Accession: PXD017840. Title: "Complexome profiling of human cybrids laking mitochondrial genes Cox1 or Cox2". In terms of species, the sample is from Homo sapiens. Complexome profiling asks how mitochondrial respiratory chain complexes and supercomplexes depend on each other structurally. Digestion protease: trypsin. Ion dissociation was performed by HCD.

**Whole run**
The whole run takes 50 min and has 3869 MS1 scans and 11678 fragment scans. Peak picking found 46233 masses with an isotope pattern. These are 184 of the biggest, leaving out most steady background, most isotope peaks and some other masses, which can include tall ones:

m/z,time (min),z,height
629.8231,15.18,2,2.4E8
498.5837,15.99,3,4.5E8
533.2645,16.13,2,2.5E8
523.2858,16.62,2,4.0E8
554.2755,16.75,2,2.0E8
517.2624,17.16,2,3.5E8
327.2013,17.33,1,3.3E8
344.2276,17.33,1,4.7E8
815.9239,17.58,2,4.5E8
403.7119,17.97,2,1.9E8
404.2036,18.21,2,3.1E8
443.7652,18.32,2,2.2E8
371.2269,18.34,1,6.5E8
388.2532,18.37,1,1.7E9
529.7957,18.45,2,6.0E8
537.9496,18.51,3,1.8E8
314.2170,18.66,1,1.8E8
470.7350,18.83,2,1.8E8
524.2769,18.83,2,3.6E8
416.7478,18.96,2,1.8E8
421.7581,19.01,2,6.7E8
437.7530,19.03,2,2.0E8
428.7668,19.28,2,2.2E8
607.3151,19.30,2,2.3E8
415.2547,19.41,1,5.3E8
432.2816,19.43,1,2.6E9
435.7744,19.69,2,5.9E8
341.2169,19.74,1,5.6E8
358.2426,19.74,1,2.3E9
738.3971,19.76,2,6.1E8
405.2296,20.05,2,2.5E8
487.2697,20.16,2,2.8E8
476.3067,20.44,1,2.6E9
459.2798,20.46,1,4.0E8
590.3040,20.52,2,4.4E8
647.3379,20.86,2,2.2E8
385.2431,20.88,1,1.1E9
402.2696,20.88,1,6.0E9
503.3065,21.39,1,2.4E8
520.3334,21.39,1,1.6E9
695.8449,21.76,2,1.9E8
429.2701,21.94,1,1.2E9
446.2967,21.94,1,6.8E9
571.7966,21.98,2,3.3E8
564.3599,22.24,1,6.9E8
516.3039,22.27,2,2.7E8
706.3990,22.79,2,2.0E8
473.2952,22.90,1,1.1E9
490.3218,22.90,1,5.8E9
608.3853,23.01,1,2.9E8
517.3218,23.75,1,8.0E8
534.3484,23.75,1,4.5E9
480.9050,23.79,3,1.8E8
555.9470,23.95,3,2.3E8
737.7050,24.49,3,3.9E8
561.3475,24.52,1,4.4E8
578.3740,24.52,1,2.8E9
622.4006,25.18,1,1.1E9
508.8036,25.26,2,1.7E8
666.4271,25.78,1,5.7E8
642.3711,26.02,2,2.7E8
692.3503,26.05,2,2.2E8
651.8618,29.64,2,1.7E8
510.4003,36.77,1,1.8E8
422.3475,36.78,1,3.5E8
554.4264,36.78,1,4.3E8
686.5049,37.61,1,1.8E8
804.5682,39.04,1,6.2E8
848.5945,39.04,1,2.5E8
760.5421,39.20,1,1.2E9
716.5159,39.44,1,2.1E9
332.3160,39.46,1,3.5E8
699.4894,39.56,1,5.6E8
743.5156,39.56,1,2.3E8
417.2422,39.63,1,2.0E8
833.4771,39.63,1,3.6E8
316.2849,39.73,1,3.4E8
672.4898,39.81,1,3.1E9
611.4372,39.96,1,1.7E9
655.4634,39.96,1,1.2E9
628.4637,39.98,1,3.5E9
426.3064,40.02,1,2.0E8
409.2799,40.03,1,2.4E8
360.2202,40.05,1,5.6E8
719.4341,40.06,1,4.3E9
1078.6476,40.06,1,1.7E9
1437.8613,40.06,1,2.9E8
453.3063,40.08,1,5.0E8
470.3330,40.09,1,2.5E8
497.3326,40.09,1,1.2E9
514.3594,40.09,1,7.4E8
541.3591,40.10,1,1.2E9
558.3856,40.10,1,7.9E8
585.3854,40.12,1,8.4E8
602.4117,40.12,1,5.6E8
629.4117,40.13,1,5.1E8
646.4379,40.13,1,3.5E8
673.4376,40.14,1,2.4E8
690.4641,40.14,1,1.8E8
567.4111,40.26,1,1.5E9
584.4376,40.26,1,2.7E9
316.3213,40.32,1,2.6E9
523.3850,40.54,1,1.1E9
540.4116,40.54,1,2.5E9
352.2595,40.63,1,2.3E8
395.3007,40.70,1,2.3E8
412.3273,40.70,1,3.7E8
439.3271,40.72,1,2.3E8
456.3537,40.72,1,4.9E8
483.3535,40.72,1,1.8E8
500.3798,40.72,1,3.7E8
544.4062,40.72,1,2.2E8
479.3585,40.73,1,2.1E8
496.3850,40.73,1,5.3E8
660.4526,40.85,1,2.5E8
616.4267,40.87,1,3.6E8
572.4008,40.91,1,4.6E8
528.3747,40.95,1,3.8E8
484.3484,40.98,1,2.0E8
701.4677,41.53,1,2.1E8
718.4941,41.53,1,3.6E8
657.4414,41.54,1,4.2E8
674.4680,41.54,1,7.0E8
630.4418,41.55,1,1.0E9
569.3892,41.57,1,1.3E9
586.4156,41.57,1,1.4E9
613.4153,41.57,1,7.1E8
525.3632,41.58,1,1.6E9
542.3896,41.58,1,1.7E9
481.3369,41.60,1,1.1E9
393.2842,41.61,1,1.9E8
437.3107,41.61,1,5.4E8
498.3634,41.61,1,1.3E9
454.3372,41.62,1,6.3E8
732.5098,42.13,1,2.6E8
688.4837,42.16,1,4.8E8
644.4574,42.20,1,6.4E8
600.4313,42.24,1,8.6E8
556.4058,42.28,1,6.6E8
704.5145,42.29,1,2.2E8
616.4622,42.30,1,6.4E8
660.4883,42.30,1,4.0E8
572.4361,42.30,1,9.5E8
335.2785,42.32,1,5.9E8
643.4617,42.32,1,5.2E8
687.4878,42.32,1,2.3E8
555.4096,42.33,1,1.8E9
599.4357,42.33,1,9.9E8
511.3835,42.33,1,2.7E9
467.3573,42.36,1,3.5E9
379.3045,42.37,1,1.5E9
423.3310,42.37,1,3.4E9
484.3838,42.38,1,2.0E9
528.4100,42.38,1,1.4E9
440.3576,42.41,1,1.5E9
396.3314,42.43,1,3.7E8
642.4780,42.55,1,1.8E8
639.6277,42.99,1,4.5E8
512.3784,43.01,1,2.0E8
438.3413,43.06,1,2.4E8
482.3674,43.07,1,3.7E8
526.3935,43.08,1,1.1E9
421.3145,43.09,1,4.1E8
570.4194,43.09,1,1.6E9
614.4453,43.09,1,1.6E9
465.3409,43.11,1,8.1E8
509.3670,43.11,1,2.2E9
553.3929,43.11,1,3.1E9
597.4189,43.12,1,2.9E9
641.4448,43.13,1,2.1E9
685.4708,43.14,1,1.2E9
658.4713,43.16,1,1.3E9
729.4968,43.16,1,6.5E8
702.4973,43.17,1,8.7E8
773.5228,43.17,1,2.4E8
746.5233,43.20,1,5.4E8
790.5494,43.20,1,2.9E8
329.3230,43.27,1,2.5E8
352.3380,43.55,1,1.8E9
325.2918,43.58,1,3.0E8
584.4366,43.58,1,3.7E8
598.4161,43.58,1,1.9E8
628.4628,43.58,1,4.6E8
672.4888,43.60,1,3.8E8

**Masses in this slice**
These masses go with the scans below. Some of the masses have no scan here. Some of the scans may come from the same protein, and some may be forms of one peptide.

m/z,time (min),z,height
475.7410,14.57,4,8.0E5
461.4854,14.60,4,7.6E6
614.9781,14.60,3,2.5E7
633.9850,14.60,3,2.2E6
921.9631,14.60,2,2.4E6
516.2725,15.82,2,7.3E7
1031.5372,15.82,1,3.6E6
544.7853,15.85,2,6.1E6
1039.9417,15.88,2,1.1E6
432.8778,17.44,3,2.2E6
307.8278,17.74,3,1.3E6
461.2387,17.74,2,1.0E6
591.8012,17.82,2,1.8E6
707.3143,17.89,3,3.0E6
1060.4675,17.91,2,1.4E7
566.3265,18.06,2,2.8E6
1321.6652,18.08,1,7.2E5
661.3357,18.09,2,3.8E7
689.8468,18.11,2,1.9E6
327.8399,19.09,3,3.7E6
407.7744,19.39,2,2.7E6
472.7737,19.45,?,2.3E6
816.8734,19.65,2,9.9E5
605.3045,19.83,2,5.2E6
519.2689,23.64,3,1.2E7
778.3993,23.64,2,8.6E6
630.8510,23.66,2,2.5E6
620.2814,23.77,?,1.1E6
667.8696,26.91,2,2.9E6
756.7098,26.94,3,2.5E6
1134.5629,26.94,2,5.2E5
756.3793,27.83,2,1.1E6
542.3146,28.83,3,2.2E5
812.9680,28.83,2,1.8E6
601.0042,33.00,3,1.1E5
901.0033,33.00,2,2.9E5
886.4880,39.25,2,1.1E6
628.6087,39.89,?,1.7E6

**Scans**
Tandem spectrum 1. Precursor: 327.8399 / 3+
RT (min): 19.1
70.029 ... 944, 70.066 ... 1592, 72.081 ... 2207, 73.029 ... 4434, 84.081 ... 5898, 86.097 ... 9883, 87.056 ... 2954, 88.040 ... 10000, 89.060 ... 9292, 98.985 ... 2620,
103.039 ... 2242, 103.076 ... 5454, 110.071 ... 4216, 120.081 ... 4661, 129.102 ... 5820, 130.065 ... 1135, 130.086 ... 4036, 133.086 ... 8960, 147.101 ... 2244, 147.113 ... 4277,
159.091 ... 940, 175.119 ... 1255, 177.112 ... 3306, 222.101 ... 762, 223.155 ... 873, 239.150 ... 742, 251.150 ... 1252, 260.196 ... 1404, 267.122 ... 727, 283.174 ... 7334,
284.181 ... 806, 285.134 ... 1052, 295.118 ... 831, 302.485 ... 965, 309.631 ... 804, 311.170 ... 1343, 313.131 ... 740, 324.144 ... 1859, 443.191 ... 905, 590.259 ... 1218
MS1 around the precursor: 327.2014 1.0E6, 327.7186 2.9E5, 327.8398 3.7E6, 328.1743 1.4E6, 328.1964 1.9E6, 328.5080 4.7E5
Identified fragments:
ion	m/z
y1	147.11
y2	260.20
y1-H2O	129.10
y1-NH3	130.09
b5-H2O	443.19
imm(K-NH3)	84.08
imm(L/I)	86.10
imm(N)	87.06
imm(F)	120.08
Interpretation: SSSQANFIK
Reliability: possible
From: Isoform 2 of Septin-10 (SEPTIN10, Q9P0V9-2), if the peptide is right

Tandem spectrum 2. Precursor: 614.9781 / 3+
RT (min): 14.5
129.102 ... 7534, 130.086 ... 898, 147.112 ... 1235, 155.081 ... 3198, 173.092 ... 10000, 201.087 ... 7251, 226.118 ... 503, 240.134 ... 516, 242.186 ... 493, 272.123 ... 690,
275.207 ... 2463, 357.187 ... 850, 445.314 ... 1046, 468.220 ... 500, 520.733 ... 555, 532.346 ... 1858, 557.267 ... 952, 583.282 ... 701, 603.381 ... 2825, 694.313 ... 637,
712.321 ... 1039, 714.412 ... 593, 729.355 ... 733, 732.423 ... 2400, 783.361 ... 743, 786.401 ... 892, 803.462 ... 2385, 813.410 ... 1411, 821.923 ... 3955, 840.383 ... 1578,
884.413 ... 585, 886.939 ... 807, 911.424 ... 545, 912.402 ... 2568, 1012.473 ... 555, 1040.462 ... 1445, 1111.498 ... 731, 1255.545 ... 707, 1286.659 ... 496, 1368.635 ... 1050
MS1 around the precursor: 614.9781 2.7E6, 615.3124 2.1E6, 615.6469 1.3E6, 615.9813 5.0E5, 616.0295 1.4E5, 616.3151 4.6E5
Identified fragments:
ion	m/z
y1	147.11
y2	275.21
y4	445.31
y5	532.35
y6	603.38
y7	732.42
y8	803.46
y12	1286.66
y14++	786.40
y15++	821.92
b2	201.09
b3	272.12
b5	557.27
b7	783.36
b8	912.40
b9	1040.46
b9++	520.73
b10	1111.50
y1-H2O	129.10
y1-NH3	130.09
y7-H2O	714.41
y15-NH3++	813.41
a2	173.09
a8	884.41
a9	1012.47
int. LK	242.19
int. AER	357.19
Interpretation: AEAERPEEQAEASGLKK
Reliability: confident
From: A-kinase anchor protein 12 (AKAP12, Q02952)

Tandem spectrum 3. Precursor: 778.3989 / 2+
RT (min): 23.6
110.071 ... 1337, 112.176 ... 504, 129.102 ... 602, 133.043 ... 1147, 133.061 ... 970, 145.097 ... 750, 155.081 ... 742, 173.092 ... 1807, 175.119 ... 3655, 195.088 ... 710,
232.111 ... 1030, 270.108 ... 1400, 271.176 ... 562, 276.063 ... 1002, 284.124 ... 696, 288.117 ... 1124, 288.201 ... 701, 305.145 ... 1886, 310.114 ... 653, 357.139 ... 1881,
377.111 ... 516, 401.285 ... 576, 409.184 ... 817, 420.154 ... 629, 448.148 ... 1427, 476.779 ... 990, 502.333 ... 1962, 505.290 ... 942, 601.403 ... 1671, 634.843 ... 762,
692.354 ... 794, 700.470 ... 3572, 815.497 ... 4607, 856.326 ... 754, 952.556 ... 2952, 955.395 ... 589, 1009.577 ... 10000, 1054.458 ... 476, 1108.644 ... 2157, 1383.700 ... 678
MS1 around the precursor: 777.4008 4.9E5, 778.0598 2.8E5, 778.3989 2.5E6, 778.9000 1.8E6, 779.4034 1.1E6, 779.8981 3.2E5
Identified fragments:
ion	m/z
y1	175.12
y2	288.20
y3	401.29
y4	502.33
y5	601.40
y6	700.47
y7	815.50
y8	952.56
y8++	476.78
y9	1009.58
y9++	505.29
y10	1108.64
y11++	634.84
y12	1383.70
y12++	692.35
b2	173.09
b3	288.12
b4	448.15
b8	856.33
b9	955.40
b10	1054.46
y2-NH3	271.18
b2-H2O	155.08
b3-H2O	270.11
a2	145.10
a4	420.15
int. GH	195.09
int. DC[+57.0215]	276.06
int. GHD	310.11
int. TDC[+57.0215]	377.11
int. VGHD	409.18
imm(H)	110.07
imm(C(cam))	133.04
Interpretation: ATDC[+57.0215]VGHDVVTLLR
Reliability: confident
From: Hexokinase-1 (HK1, P19367)

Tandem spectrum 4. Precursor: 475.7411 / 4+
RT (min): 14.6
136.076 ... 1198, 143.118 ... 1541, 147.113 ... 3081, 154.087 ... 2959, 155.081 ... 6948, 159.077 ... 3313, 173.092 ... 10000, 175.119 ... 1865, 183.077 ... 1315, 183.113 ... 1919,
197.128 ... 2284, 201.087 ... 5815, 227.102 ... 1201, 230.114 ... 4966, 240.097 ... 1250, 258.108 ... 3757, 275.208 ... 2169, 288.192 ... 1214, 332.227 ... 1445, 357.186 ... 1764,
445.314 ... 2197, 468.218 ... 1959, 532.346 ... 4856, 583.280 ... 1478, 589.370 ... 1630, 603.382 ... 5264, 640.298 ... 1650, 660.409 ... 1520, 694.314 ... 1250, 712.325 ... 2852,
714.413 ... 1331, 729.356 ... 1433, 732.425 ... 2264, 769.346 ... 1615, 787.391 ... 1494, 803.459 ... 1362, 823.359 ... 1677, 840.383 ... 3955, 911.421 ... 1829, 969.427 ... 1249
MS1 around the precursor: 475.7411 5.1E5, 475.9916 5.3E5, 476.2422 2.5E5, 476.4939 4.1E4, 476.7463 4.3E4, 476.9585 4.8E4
Identified fragments:
ion	m/z
y1	147.11
y2	275.21
y4	445.31
y5	532.35
y6	603.38
y7	732.43
y8	803.46
b2	258.11
b7	840.38
b8	969.43
y7-H2O	714.41
b2-H2O	240.10
b6-NH3	694.31
b7-NH3	823.36
a2	230.11
int. AER	357.19
Interpretation: [+57.0215]-AEAERPEEQAEASGLKK
Reliability: unlikely
Other candidates: AE[+57.0215]AERPEEQAEASGLKK - unlikely; AEAE[+57.0215]RPEEQAEASGLKK - unlikely; AEAERPE[+57.0215]EQAEASGLKK - unlikely
Same sequence; the site is what is uncertain.
From: A-kinase anchor protein 12 (AKAP12, Q02952), if the peptide is right

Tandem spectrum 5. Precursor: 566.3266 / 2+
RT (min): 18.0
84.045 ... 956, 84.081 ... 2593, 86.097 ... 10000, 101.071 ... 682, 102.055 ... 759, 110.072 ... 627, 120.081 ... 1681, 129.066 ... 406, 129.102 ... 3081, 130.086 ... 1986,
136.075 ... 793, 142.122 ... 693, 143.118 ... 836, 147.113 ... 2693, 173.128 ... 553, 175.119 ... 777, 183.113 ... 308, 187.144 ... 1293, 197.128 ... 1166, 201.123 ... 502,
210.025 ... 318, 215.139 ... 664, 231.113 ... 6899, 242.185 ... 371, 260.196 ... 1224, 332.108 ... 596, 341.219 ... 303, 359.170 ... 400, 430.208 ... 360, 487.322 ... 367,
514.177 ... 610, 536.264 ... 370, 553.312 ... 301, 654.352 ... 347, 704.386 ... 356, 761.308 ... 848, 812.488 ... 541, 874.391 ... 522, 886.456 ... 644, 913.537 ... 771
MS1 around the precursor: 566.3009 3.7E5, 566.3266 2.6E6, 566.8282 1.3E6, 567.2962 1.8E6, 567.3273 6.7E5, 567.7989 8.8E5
Identified fragments: -
Interpretation: unassigned

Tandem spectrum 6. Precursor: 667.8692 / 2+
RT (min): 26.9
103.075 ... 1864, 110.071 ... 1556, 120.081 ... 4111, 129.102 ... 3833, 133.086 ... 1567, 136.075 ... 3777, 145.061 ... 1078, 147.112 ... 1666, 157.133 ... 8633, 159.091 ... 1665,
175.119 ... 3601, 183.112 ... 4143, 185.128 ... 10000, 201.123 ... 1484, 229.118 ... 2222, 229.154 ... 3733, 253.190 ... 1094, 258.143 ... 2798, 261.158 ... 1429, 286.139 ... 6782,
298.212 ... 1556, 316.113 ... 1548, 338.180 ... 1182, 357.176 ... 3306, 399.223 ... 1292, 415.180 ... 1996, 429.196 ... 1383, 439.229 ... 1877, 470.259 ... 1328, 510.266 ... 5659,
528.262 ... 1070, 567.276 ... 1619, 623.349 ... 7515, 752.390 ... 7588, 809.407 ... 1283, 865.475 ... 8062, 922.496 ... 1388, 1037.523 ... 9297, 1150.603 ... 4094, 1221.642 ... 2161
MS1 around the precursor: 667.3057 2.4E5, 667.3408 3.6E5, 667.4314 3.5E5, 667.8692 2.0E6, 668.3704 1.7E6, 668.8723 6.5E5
Identified fragments:
ion	m/z
y1	175.12
y2	338.18
y3	439.23
y4	510.27
y5	623.35
y6	752.39
y7	865.48
y8	1037.52
y9	1150.60
y10	1221.64
b2	185.13
b3	298.21
b4	470.26
a2	157.13
int. LD[+57.0215]-CO	258.14
int. LD[+57.0215]	286.14
int. ALD[+57.0215]	357.18
int. LD[+57.0215]L	399.22
int. D[+57.0215]LE	415.18
int. LD[+57.0215]LE	528.26
imm(Y)	136.08
Interpretation: LALD[+57.0215]LEIATYR
Reliability: likely
Other candidates: LALD[+57.0215]IEIATYR - unlikely
Leucine and isoleucine cannot be told apart here.
From: Keratin, type II cytoskeletal 1 (KRT1, P04264) (or a close relative), a common contaminant, if the peptide is right

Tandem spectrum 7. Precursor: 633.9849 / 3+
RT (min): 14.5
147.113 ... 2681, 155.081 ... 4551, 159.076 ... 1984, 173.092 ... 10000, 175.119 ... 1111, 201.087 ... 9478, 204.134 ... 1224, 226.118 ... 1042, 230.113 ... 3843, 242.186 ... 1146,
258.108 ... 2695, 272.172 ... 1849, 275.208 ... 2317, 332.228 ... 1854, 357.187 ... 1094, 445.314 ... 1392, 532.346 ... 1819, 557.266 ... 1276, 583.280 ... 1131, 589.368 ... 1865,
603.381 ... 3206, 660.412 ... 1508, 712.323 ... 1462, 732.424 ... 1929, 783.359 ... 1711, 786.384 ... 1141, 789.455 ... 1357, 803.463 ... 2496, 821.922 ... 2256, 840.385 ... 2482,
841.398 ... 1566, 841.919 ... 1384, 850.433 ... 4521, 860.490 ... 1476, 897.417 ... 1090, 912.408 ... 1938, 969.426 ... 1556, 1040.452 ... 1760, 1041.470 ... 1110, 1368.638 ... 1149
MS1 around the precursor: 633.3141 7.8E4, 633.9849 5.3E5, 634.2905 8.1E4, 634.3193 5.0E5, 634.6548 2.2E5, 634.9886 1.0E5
Identified fragments: -
Interpretation: unidentified

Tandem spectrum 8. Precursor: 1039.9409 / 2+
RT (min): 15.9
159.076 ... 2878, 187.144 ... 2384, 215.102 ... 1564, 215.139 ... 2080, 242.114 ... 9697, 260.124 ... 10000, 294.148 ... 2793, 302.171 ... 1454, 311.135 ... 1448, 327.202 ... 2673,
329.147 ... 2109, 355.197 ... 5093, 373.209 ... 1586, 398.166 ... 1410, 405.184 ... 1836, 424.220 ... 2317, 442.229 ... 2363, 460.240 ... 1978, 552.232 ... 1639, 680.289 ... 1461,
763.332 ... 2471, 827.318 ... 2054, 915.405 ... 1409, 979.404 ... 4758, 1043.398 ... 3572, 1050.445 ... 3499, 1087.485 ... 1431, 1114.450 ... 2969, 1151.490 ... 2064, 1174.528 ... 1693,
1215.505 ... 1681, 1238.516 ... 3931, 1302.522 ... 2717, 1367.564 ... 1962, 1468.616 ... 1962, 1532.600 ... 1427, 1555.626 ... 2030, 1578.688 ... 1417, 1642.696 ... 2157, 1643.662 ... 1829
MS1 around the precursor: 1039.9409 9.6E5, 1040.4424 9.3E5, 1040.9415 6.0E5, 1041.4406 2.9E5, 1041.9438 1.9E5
Identified fragments:
ion	m/z
y2	294.15
y4	552.23
y5	680.29
y6	827.32
y8	1043.40
y9	1114.45
y10	1215.51
y11	1302.52
y13	1532.60
b2	159.08
b3	260.12
b4	373.21
b5	460.24
y3-H2O	405.18
y6-CH4SO	763.33
y8-CH4SO	979.40
y9-CH4SO	1050.45
y10-CH4SO	1151.49
y11-CH4SO	1238.52
y12-CH4SO	1367.56
y13-CH4SO	1468.62
b3-H2O	242.11
b4-H2O	355.20
b5-H2O	442.23
int. TL-CO	187.14
int. TL	215.14
int. TLS	302.17
Interpretation: SATLSSTESTASEM[+15.9949]QEEM[+15.9949]K
Reliability: confident
From: A-kinase anchor protein 12 (AKAP12, Q02952)

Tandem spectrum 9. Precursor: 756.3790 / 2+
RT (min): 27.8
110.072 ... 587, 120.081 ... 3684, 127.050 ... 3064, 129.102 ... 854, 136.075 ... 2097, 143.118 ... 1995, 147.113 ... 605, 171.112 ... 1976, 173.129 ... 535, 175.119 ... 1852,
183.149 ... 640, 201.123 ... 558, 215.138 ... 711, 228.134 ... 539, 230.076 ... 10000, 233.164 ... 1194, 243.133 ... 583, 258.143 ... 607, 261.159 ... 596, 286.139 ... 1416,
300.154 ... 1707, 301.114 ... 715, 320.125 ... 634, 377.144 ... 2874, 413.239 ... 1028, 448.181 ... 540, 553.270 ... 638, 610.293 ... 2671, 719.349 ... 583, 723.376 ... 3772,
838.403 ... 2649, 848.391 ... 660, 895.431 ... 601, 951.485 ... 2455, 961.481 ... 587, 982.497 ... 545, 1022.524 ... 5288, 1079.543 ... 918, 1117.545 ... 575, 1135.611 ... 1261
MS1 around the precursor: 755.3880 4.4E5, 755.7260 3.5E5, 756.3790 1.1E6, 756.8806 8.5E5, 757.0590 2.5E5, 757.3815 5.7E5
Identified fragments:
ion	m/z
y1	175.12
y5	553.27
y6	610.29
y7	723.38
y8	838.40
y9	951.49
y10	1022.52
y11	1135.61
b2	230.08
b3	377.14
int. LG-CO	143.12
int. LG	171.11
int. LGG	228.13
int. FI-CO	233.16
int. FI	261.16
int. DLG	286.14
int. ALD	300.15
int. IALD	413.24
imm(F)	120.08
Interpretation: [+57.0215]-GDFIALDLGGSSFR
Reliability: possible
Other candidates: GD[+57.0215]FIALDLGGSSFR - unlikely
Same sequence; the site is what is uncertain.
From: Hexokinase-1 (HK1, P19367), if the peptide is right

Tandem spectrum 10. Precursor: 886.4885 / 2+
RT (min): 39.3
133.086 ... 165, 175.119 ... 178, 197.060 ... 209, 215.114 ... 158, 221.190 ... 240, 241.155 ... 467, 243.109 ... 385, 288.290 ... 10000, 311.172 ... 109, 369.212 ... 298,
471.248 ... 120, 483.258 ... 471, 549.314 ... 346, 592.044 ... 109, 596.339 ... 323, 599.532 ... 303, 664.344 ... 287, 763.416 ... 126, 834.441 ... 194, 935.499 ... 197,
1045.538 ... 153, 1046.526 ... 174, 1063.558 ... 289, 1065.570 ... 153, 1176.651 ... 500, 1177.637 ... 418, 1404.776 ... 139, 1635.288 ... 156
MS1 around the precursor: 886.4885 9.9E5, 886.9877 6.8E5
Identified fragments:
ion	m/z
y1	175.12
y4	549.31
y5	664.34
y6	763.42
y7	834.44
y8	935.50
y9	1063.56
y10	1176.65
b2	241.16
b3	369.21
b4	483.26
b5	596.34
y9-H2O	1045.54
y9-NH3	1046.53
Interpretation: [+27.9949]-LVQNIIQTAVDQFVR
Reliability: probable
From: A-kinase anchor protein 12 (AKAP12, Q02952)

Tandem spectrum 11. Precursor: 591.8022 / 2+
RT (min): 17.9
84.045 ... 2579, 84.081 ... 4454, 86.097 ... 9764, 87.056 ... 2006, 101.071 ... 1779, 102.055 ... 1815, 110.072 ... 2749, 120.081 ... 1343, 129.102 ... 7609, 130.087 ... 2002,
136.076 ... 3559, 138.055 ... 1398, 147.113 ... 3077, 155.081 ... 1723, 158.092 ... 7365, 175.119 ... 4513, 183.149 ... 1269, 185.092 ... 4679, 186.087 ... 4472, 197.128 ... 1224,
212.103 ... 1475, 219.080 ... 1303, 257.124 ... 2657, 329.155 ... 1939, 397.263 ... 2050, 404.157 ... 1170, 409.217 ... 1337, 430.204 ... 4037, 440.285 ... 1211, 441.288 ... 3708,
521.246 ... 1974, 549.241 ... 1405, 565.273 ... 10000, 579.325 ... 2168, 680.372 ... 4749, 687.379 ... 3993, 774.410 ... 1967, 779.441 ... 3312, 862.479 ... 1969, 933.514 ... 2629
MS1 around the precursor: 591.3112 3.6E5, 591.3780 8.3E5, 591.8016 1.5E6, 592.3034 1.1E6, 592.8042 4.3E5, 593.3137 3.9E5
Identified fragments:
ion	m/z
y1	175.12
y3	409.22
y5	579.33
y6	680.37
y7	779.44
b2	186.09
b3	257.12
b4	404.16
y8-CH4SO	862.48
y9-CH4SO	933.51
a1	87.06
a2	158.09
imm(Y)	136.08
Interpretation: [+57.0215]-GAAM[+15.9949]VTAVAYR
Reliability: likely
From: Hexokinase-1 (HK1, P19367) (or a close relative), if the peptide is right

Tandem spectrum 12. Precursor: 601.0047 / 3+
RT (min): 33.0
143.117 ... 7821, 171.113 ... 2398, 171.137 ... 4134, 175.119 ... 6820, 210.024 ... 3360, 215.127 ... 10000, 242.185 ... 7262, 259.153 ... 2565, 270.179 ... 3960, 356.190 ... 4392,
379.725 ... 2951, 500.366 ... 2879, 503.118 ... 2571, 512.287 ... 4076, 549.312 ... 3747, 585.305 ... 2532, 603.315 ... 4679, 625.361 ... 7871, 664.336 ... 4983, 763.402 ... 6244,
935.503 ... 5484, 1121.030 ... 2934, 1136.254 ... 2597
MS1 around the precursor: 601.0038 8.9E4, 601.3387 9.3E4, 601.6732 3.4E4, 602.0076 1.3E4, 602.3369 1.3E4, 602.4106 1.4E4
Against scan 10, the neutral mass is about 29.03 Da heavier. The peaks in common include that scan's y1, y4, y5, y6 and y8. Moved by the same mass: that scan's b2 to 270.18, b4 to 512.29, b5 to 625.36.
Identified fragments:
ion	m/z
y1	175.12
y4	549.31
y5	664.34
y6	763.40
y8	935.50
b1	171.11
b2	270.18
b4	512.29
b5	625.36
a1	143.12
a2	242.19
int. QNI	356.19
Interpretation: [+57.0215]-LVQNIIQTAVDQFVR
Reliability: probable
From: A-kinase anchor protein 12 (AKAP12, Q02952)

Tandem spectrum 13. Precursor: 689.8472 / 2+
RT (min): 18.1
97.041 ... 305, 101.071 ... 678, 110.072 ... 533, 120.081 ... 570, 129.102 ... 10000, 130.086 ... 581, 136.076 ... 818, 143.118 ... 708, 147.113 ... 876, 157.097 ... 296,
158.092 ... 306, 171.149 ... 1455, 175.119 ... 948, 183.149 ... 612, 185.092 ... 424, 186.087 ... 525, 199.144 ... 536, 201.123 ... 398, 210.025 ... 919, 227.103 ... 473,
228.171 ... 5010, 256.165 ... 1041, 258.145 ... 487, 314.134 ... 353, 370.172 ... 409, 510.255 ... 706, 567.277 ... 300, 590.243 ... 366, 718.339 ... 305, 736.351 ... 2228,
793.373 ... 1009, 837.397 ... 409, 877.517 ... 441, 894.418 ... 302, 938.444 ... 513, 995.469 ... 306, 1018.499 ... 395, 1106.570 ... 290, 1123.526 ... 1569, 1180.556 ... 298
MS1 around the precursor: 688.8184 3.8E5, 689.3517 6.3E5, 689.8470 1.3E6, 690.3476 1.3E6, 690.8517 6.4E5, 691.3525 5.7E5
Identified fragments: -
Interpretation: none found

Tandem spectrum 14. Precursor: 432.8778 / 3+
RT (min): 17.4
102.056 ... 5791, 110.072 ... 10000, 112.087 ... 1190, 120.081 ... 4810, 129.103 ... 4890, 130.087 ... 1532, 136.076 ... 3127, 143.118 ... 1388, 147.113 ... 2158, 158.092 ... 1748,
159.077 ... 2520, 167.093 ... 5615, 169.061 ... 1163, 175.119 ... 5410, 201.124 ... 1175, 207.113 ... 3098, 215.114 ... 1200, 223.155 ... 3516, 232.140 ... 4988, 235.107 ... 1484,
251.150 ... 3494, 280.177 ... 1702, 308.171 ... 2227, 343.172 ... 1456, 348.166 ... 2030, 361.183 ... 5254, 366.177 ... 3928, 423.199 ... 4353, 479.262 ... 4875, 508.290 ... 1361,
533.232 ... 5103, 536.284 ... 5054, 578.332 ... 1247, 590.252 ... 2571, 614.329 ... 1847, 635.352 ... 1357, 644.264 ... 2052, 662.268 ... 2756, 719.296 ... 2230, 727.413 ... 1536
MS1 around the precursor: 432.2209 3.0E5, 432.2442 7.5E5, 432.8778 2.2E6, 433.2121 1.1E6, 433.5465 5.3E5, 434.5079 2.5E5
Identified fragments:
ion	m/z
y1	175.12
y2	232.14
y3	361.18
y4	533.23
y5	590.25
y6	719.30
b2	251.15
b3	366.18
b4	479.26
b5	578.33
y1-NH3	158.09
y2-NH3	215.11
y3-H2O	343.17
b3-H2O	348.17
a2	223.16
imm(E)	102.06
imm(H)	110.07
imm(R-NH3)	112.09
Interpretation: HIDLVEGD[+57.0215]EGR
Reliability: possible
Other candidates: HIDLVE[+57.0215]GDEGR - unlikely; H[+57.0215]IDLVEGDEGR - unlikely; [+57.0215]-HIDLVEGDEGR - unlikely
Same sequence; the site is what is uncertain.
From: Hexokinase-1 (HK1, P19367), if the peptide is right

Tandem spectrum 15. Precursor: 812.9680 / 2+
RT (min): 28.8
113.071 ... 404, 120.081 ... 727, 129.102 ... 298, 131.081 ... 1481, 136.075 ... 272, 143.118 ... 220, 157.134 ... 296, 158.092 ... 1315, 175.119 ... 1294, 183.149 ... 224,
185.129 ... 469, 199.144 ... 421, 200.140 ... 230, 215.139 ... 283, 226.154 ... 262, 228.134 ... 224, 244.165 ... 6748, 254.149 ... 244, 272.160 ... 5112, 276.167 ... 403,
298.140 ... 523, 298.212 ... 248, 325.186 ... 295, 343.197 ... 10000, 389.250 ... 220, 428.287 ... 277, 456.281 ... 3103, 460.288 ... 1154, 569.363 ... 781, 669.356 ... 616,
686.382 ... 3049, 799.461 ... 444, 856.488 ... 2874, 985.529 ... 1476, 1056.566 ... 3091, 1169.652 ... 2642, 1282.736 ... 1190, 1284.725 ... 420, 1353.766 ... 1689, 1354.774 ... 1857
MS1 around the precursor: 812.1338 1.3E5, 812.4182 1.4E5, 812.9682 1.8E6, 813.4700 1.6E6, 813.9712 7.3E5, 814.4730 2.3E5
Identified fragments:
ion	m/z
y9	985.53
y10	1056.57
y11	1169.65
y12	1282.74
b2	215.14
b3	343.20
b4	456.28
b5	569.36
y1-H2O	129.10
b3-H2O	325.19
a4	428.29
int. IA-CO	157.13
int. IA	185.13
int. IIA	298.21
imm(F)	120.08
imm(Y)	136.08
Interpretation: TIQIIAFLAGLSYSK
Reliability: probable
From: DNA excision repair protein ERCC-6 (ERCC6, Q03468)

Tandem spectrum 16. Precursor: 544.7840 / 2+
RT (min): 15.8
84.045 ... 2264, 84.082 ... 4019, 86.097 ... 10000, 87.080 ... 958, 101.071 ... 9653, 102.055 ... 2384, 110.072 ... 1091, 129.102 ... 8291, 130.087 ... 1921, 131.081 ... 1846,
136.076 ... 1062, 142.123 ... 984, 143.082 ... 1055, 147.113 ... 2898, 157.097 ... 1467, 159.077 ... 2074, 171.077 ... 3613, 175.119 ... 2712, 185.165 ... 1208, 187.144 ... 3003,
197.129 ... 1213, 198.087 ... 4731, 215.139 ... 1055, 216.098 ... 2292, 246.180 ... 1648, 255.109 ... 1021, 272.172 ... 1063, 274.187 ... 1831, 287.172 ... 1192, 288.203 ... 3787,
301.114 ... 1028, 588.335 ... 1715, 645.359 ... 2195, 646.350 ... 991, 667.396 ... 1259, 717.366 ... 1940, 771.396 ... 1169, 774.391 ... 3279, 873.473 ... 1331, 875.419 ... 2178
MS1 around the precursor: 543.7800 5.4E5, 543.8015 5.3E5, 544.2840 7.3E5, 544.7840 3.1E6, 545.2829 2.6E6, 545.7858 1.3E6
Identified fragments:
ion	m/z
y1	147.11
y2	246.18
y5	588.34
y6	645.36
y7	774.39
y8	873.47
b2	159.08
b3	216.10
y1-H2O	129.10
y1-NH3	130.09
b3-H2O	198.09
a2	131.08
int. GAD[+57.0215]	301.11
imm(E-H2O)	84.05
imm(K-NH3)	84.08
imm(E)	102.06
Interpretation: ASGVEGAD[+57.0215]VVK
Reliability: possible
Other candidates: ASGVE[+57.0215]GADVVK - unlikely; [+57.0215]-ASGVEGADVVK - unlikely
Same sequence; the site is what is uncertain.
From: Hexokinase-1 (HK1, P19367), if the peptide is right

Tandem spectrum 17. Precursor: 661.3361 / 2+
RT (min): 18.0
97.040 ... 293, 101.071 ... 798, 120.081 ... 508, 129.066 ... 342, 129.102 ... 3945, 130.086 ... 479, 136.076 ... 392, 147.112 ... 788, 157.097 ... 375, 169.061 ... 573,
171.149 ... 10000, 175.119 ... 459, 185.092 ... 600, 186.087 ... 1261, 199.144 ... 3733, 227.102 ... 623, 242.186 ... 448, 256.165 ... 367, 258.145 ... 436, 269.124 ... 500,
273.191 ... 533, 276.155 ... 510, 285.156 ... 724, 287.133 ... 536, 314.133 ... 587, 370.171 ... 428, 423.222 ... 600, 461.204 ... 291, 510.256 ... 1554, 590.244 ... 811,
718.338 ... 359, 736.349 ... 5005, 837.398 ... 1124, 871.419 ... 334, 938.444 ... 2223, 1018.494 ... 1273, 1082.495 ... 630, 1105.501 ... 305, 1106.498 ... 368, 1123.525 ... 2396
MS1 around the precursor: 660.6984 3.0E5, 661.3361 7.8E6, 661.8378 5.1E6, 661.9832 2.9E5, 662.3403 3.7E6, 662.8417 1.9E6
Identified fragments:
ion	m/z
y1	147.11
y2	276.16
y3	423.22
y4	510.26
y6	736.35
y7	837.40
y8	938.44
y10	1123.53
b2	199.14
b3	256.17
y1-H2O	129.10
y1-NH3	130.09
y2-H2O	258.15
y6-H2O	718.34
y10-NH3	1106.50
a2	171.15
int. VG	157.10
int. GQ	186.09
int. PE	227.10
int. GQT-H2O	269.12
int. VGQ	285.16
int. GQT	287.13
int. PES	314.13
int. PESF	461.20
int. PESFE	590.24
imm(Q)	101.07
imm(F)	120.08
Interpretation: VVGQTTPESFEK
Reliability: confident
From: A-kinase anchor protein 12 (AKAP12, Q02952)

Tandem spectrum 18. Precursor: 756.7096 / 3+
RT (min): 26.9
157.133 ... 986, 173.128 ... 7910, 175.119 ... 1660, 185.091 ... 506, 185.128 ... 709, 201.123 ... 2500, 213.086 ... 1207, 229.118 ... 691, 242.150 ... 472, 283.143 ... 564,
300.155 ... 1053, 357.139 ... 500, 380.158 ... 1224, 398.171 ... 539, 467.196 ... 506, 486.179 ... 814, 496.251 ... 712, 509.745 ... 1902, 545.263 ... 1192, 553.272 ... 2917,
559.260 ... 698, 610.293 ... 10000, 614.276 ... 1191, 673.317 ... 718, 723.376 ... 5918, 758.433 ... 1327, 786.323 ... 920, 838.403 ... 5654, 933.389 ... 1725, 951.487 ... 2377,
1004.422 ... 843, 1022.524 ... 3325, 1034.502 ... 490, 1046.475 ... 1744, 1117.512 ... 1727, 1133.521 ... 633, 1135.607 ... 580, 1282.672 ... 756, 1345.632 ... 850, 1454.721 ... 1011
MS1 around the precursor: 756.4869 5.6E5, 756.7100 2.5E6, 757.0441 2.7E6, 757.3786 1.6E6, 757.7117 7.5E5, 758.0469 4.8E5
Identified fragments:
ion	m/z
y1	175.12
y4	496.25
y5	553.27
y6	610.29
y7	723.38
y8	838.40
y9	951.49
y10	1022.52
y11	1135.61
y12	1282.67
y14	1454.72
y20++	1034.50
b2	201.12
a2	173.13
int. IA-CO	157.13
int. PD-CO	185.09
int. IA	185.13
int. PD	213.09
int. LD	229.12
int. ALD	300.16
int. PDGS	357.14
int. PDGSE	486.18
int. PDGSEK	614.28
Interpretation: SIPDGSEKGDFIALDLGGSSFR
Reliability: confident
From: Hexokinase-1 (HK1, P19367)

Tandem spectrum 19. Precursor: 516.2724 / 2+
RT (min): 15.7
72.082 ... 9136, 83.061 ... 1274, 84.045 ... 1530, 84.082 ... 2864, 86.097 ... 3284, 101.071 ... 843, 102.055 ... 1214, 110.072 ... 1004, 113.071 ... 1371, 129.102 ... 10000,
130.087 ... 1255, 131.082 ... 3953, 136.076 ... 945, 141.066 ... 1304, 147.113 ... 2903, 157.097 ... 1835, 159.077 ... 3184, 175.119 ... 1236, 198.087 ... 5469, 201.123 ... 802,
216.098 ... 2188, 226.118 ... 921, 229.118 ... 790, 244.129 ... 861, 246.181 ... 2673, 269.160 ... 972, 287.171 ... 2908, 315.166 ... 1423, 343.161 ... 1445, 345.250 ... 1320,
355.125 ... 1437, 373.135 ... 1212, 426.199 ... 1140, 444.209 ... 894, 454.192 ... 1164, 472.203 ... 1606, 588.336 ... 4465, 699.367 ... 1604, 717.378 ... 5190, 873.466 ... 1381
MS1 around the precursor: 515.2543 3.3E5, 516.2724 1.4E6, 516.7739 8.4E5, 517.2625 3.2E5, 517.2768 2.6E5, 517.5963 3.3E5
Identified fragments:
ion	m/z
y1	147.11
y2	246.18
y3	345.25
y6	588.34
y7	717.38
y9	873.47
b2	159.08
b3	216.10
b4	315.17
b5	444.21
y1-H2O	129.10
y1-NH3	130.09
y7-H2O	699.37
b2-H2O	141.07
b3-H2O	198.09
b5-H2O	426.20
a2	131.08
a4	287.17
int. GV	157.10
int. VE-CO	201.12
int. SGV-H2O	226.12
int. VE	229.12
int. SGV	244.13
int. GVEG	343.16
int. EGAD	373.14
imm(V)	72.08
imm(E-H2O)	84.05
imm(K-NH3)	84.08
imm(E)	102.06
Interpretation: ASGVEGADVVK
Reliability: confident
From: Hexokinase-1 (HK1, P19367)

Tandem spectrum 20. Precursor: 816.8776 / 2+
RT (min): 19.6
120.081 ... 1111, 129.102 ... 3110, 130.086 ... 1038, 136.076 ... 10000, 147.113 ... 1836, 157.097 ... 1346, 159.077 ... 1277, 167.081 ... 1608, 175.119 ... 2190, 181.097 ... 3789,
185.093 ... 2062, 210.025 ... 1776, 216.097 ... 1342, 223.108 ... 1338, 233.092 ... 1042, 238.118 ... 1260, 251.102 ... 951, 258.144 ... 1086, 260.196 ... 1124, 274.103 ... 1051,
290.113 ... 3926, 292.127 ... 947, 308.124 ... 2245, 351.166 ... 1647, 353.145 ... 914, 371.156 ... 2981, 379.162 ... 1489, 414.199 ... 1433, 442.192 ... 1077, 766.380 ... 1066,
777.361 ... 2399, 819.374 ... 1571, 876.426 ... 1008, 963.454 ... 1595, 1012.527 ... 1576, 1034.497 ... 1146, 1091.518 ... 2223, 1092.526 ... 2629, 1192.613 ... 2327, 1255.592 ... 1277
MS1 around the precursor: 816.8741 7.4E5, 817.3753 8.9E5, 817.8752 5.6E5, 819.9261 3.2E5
Identified fragments:
ion	m/z
y1	147.11
y2	260.20
y6	777.36
y7	876.43
y8	963.45
y9	1034.50
y10	1091.52
b2	251.10
b3	308.12
b4	379.16
y1-H2O	129.10
y1-NH3	130.09
b2-H2O	233.09
b3-H2O	290.11
a2	223.11
a4	351.17
int. AS	159.08
int. SGA	216.10
int. ASV	258.14
int. GAY	292.13
imm(Y)	136.08
y10 M+1	1092.53
Interpretation: YSGAYGASVSD[+57.0215]EELK
Reliability: unlikely
Other candidates: YSGAYGASVSDEE[+57.0215]LK - unlikely; YSGAYGASVSDE[+57.0215]ELK - unlikely
Same sequence; the site is what is uncertain.
From: MICOS complex subunit MIC19 (CHCHD3, Q9NX63), if the peptide is right

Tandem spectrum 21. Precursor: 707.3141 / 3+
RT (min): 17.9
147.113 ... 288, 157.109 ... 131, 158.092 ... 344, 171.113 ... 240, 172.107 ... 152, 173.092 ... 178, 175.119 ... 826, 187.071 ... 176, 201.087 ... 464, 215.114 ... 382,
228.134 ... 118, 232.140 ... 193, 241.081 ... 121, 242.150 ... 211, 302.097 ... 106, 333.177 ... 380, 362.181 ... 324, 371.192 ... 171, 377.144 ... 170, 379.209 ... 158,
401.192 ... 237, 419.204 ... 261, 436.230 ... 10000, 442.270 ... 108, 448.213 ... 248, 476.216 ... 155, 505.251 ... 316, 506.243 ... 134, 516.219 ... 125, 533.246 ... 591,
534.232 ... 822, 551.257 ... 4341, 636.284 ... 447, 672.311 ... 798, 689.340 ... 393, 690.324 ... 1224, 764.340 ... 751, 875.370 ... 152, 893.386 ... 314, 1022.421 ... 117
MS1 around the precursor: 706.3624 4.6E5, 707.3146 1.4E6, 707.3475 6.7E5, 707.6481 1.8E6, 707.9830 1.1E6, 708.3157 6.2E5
Identified fragments:
ion	m/z
y1	147.11
y3	333.18
y6	636.28
y8	764.34
y9	893.39
y10	1022.42
y17++	875.37
b2	171.11
b3	242.15
b4	371.19
Interpretation: GLAEVQQDGEAEEGATSDGEK
Reliability: probable
From: A-kinase anchor protein 12 (AKAP12, Q02952)

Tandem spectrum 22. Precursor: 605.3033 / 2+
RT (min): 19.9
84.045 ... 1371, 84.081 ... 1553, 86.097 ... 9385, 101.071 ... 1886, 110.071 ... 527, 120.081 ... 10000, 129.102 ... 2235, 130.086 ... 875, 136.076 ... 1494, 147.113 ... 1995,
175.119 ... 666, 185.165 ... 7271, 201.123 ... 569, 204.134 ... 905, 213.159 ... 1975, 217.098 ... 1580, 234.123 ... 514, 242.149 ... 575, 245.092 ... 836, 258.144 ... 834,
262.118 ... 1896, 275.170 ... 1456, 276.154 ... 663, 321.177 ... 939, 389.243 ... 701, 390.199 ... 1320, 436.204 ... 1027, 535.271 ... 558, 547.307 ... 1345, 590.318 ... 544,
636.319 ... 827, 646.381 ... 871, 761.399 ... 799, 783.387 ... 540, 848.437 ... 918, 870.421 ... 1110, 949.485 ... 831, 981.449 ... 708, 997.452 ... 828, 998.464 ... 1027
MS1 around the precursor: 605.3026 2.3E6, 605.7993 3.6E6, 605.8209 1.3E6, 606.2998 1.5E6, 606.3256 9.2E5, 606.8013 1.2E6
Identified fragments:
ion	m/z
y1	147.11
y2	204.13
y3	275.17
y4	390.20
y6	590.32
y9	997.45
b2	213.16
y1-H2O	129.10
y1-NH3	130.09
y3-NH3	258.14
a2	185.17
int. SL	201.12
imm(E-H2O)	84.05
imm(K-NH3)	84.08
imm(L/I)	86.10
imm(Y)	136.08
Interpretation: LVDEYSLN[+0.9840]AGK
Reliability: confident
From: Hexokinase-1 (HK1, P19367)

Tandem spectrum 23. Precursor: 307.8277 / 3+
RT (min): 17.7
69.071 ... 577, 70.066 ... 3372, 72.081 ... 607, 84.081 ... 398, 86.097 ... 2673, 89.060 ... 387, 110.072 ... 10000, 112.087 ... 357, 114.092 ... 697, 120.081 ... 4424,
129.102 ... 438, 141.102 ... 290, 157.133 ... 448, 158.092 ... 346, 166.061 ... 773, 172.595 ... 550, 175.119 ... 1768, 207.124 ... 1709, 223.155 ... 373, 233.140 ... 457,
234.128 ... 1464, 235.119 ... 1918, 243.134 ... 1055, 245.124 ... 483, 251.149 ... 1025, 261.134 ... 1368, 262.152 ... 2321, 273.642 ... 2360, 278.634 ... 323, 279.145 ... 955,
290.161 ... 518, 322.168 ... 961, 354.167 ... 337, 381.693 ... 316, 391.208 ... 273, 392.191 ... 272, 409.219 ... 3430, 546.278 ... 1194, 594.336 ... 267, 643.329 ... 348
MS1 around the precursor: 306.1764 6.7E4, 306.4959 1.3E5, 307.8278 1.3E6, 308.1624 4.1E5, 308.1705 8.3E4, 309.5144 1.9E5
Identified fragments:
ion	m/z
y1	175.12
y2	262.15
y3	409.22
y4	546.28
y4++	273.64
y5	643.33
y5++	322.17
b2	279.15
y1-NH3	158.09
y2-NH3	245.12
y3-H2O	391.21
y3-NH3	392.19
y6-H2O++	381.69
b2-H2O	261.13
a1	114.09
a2	251.15
int. HP-CO	207.12
int. HP	235.12
imm(P)	70.07
imm(L/I)	86.10
imm(H)	110.07
imm(R-NH3)	112.09
imm(F)	120.08
Interpretation: [+27.9949]-LHPHFSR
Reliability: probable
From: Hexokinase-1 (HK1, P19367) (or a close relative)

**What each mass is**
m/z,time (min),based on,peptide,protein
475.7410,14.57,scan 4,[+57.0215]-AEAERPEEQAEASGLKK (only a guess),"AKAP12, if the peptide is right"
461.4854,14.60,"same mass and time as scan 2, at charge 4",AEAERPEEQAEASGLKK,AKAP12
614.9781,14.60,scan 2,AEAERPEEQAEASGLKK,AKAP12
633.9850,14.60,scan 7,unassigned,-
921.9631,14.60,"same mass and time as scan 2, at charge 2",AEAERPEEQAEASGLKK,AKAP12
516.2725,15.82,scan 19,ASGVEGADVVK,HK1
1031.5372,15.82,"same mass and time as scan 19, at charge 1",ASGVEGADVVK,HK1
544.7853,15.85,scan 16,ASGVEGAD[+57.0215]VVK (uncertain),"HK1, if the peptide is right"
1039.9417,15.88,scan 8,SATLSSTESTASEM[+15.9949]QEEM[+15.9949]K,AKAP12
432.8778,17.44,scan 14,HIDLVEGD[+57.0215]EGR (only a guess),"HK1, if the peptide is right"
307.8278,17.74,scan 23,[+27.9949]-LHPHFSR,HK1 (or a close relative)
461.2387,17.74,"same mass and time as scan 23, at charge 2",[+27.9949]-LHPHFSR,HK1 (or a close relative)
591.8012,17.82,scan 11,[+57.0215]-GAAM[+15.9949]VTAVAYR (uncertain),"HK1 (or a close relative), if the peptide is right"
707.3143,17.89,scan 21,GLAEVQQDGEAEEGATSDGEK,AKAP12
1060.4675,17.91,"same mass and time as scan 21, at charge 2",GLAEVQQDGEAEEGATSDGEK,AKAP12
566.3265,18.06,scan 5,unassigned,-
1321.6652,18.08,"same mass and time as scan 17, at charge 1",VVGQTTPESFEK,AKAP12
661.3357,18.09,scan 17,VVGQTTPESFEK,AKAP12
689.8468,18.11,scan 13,unassigned,-
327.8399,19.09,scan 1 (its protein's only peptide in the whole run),SSSQANFIK (only a guess),"SEPTIN10, if the peptide is right (rests on one peptide)"
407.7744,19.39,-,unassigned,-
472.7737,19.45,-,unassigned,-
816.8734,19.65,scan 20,YSGAYGASVSD[+57.0215]EELK (only a guess),"CHCHD3, if the peptide is right"
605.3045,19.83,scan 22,LVDEYSLN[+0.9840]AGK,HK1
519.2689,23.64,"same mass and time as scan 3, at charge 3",ATDC[+57.0215]VGHDVVTLLR,HK1
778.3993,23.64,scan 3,ATDC[+57.0215]VGHDVVTLLR,HK1
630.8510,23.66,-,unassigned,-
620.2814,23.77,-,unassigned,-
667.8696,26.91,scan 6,LALD[+57.0215]LEIATYR (uncertain),"KRT1 (or a close relative), a contaminant, if the peptide is right"
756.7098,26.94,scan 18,SIPDGSEKGDFIALDLGGSSFR,HK1
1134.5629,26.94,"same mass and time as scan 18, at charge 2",SIPDGSEKGDFIALDLGGSSFR,HK1
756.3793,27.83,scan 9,[+57.0215]-GDFIALDLGGSSFR (only a guess),"HK1, if the peptide is right"
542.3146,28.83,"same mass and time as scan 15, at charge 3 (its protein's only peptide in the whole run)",TIQIIAFLAGLSYSK,ERCC6 (rests on one peptide)
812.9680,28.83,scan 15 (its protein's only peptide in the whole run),TIQIIAFLAGLSYSK,ERCC6 (rests on one peptide)
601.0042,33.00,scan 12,[+57.0215]-LVQNIIQTAVDQFVR,AKAP12
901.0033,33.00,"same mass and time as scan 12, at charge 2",[+57.0215]-LVQNIIQTAVDQFVR,AKAP12
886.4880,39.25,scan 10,[+27.9949]-LVQNIIQTAVDQFVR,AKAP12
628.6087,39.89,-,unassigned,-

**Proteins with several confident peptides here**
- Scans 2, 8, 10, 12, 17 and 21: 5 peptides of A-kinase anchor protein 12 (AKAP12, Q02952). These scans cover residues 582-602, 640-658, 1072-1088, 1111-1122 and 1549-1563 of its 1782 residues. Scan 4 may belong here too.
- Scans 3, 18, 19, 22 and 23: 5 peptides of Hexokinase-1 (HK1, P19367). These scans cover residues 70-91, 177-187, 625-638, 728-738 and 867-873 of its 917 residues. 1 of the peptides could also come from a close relative. Scans 9, 11, 14 and 16 may belong here too.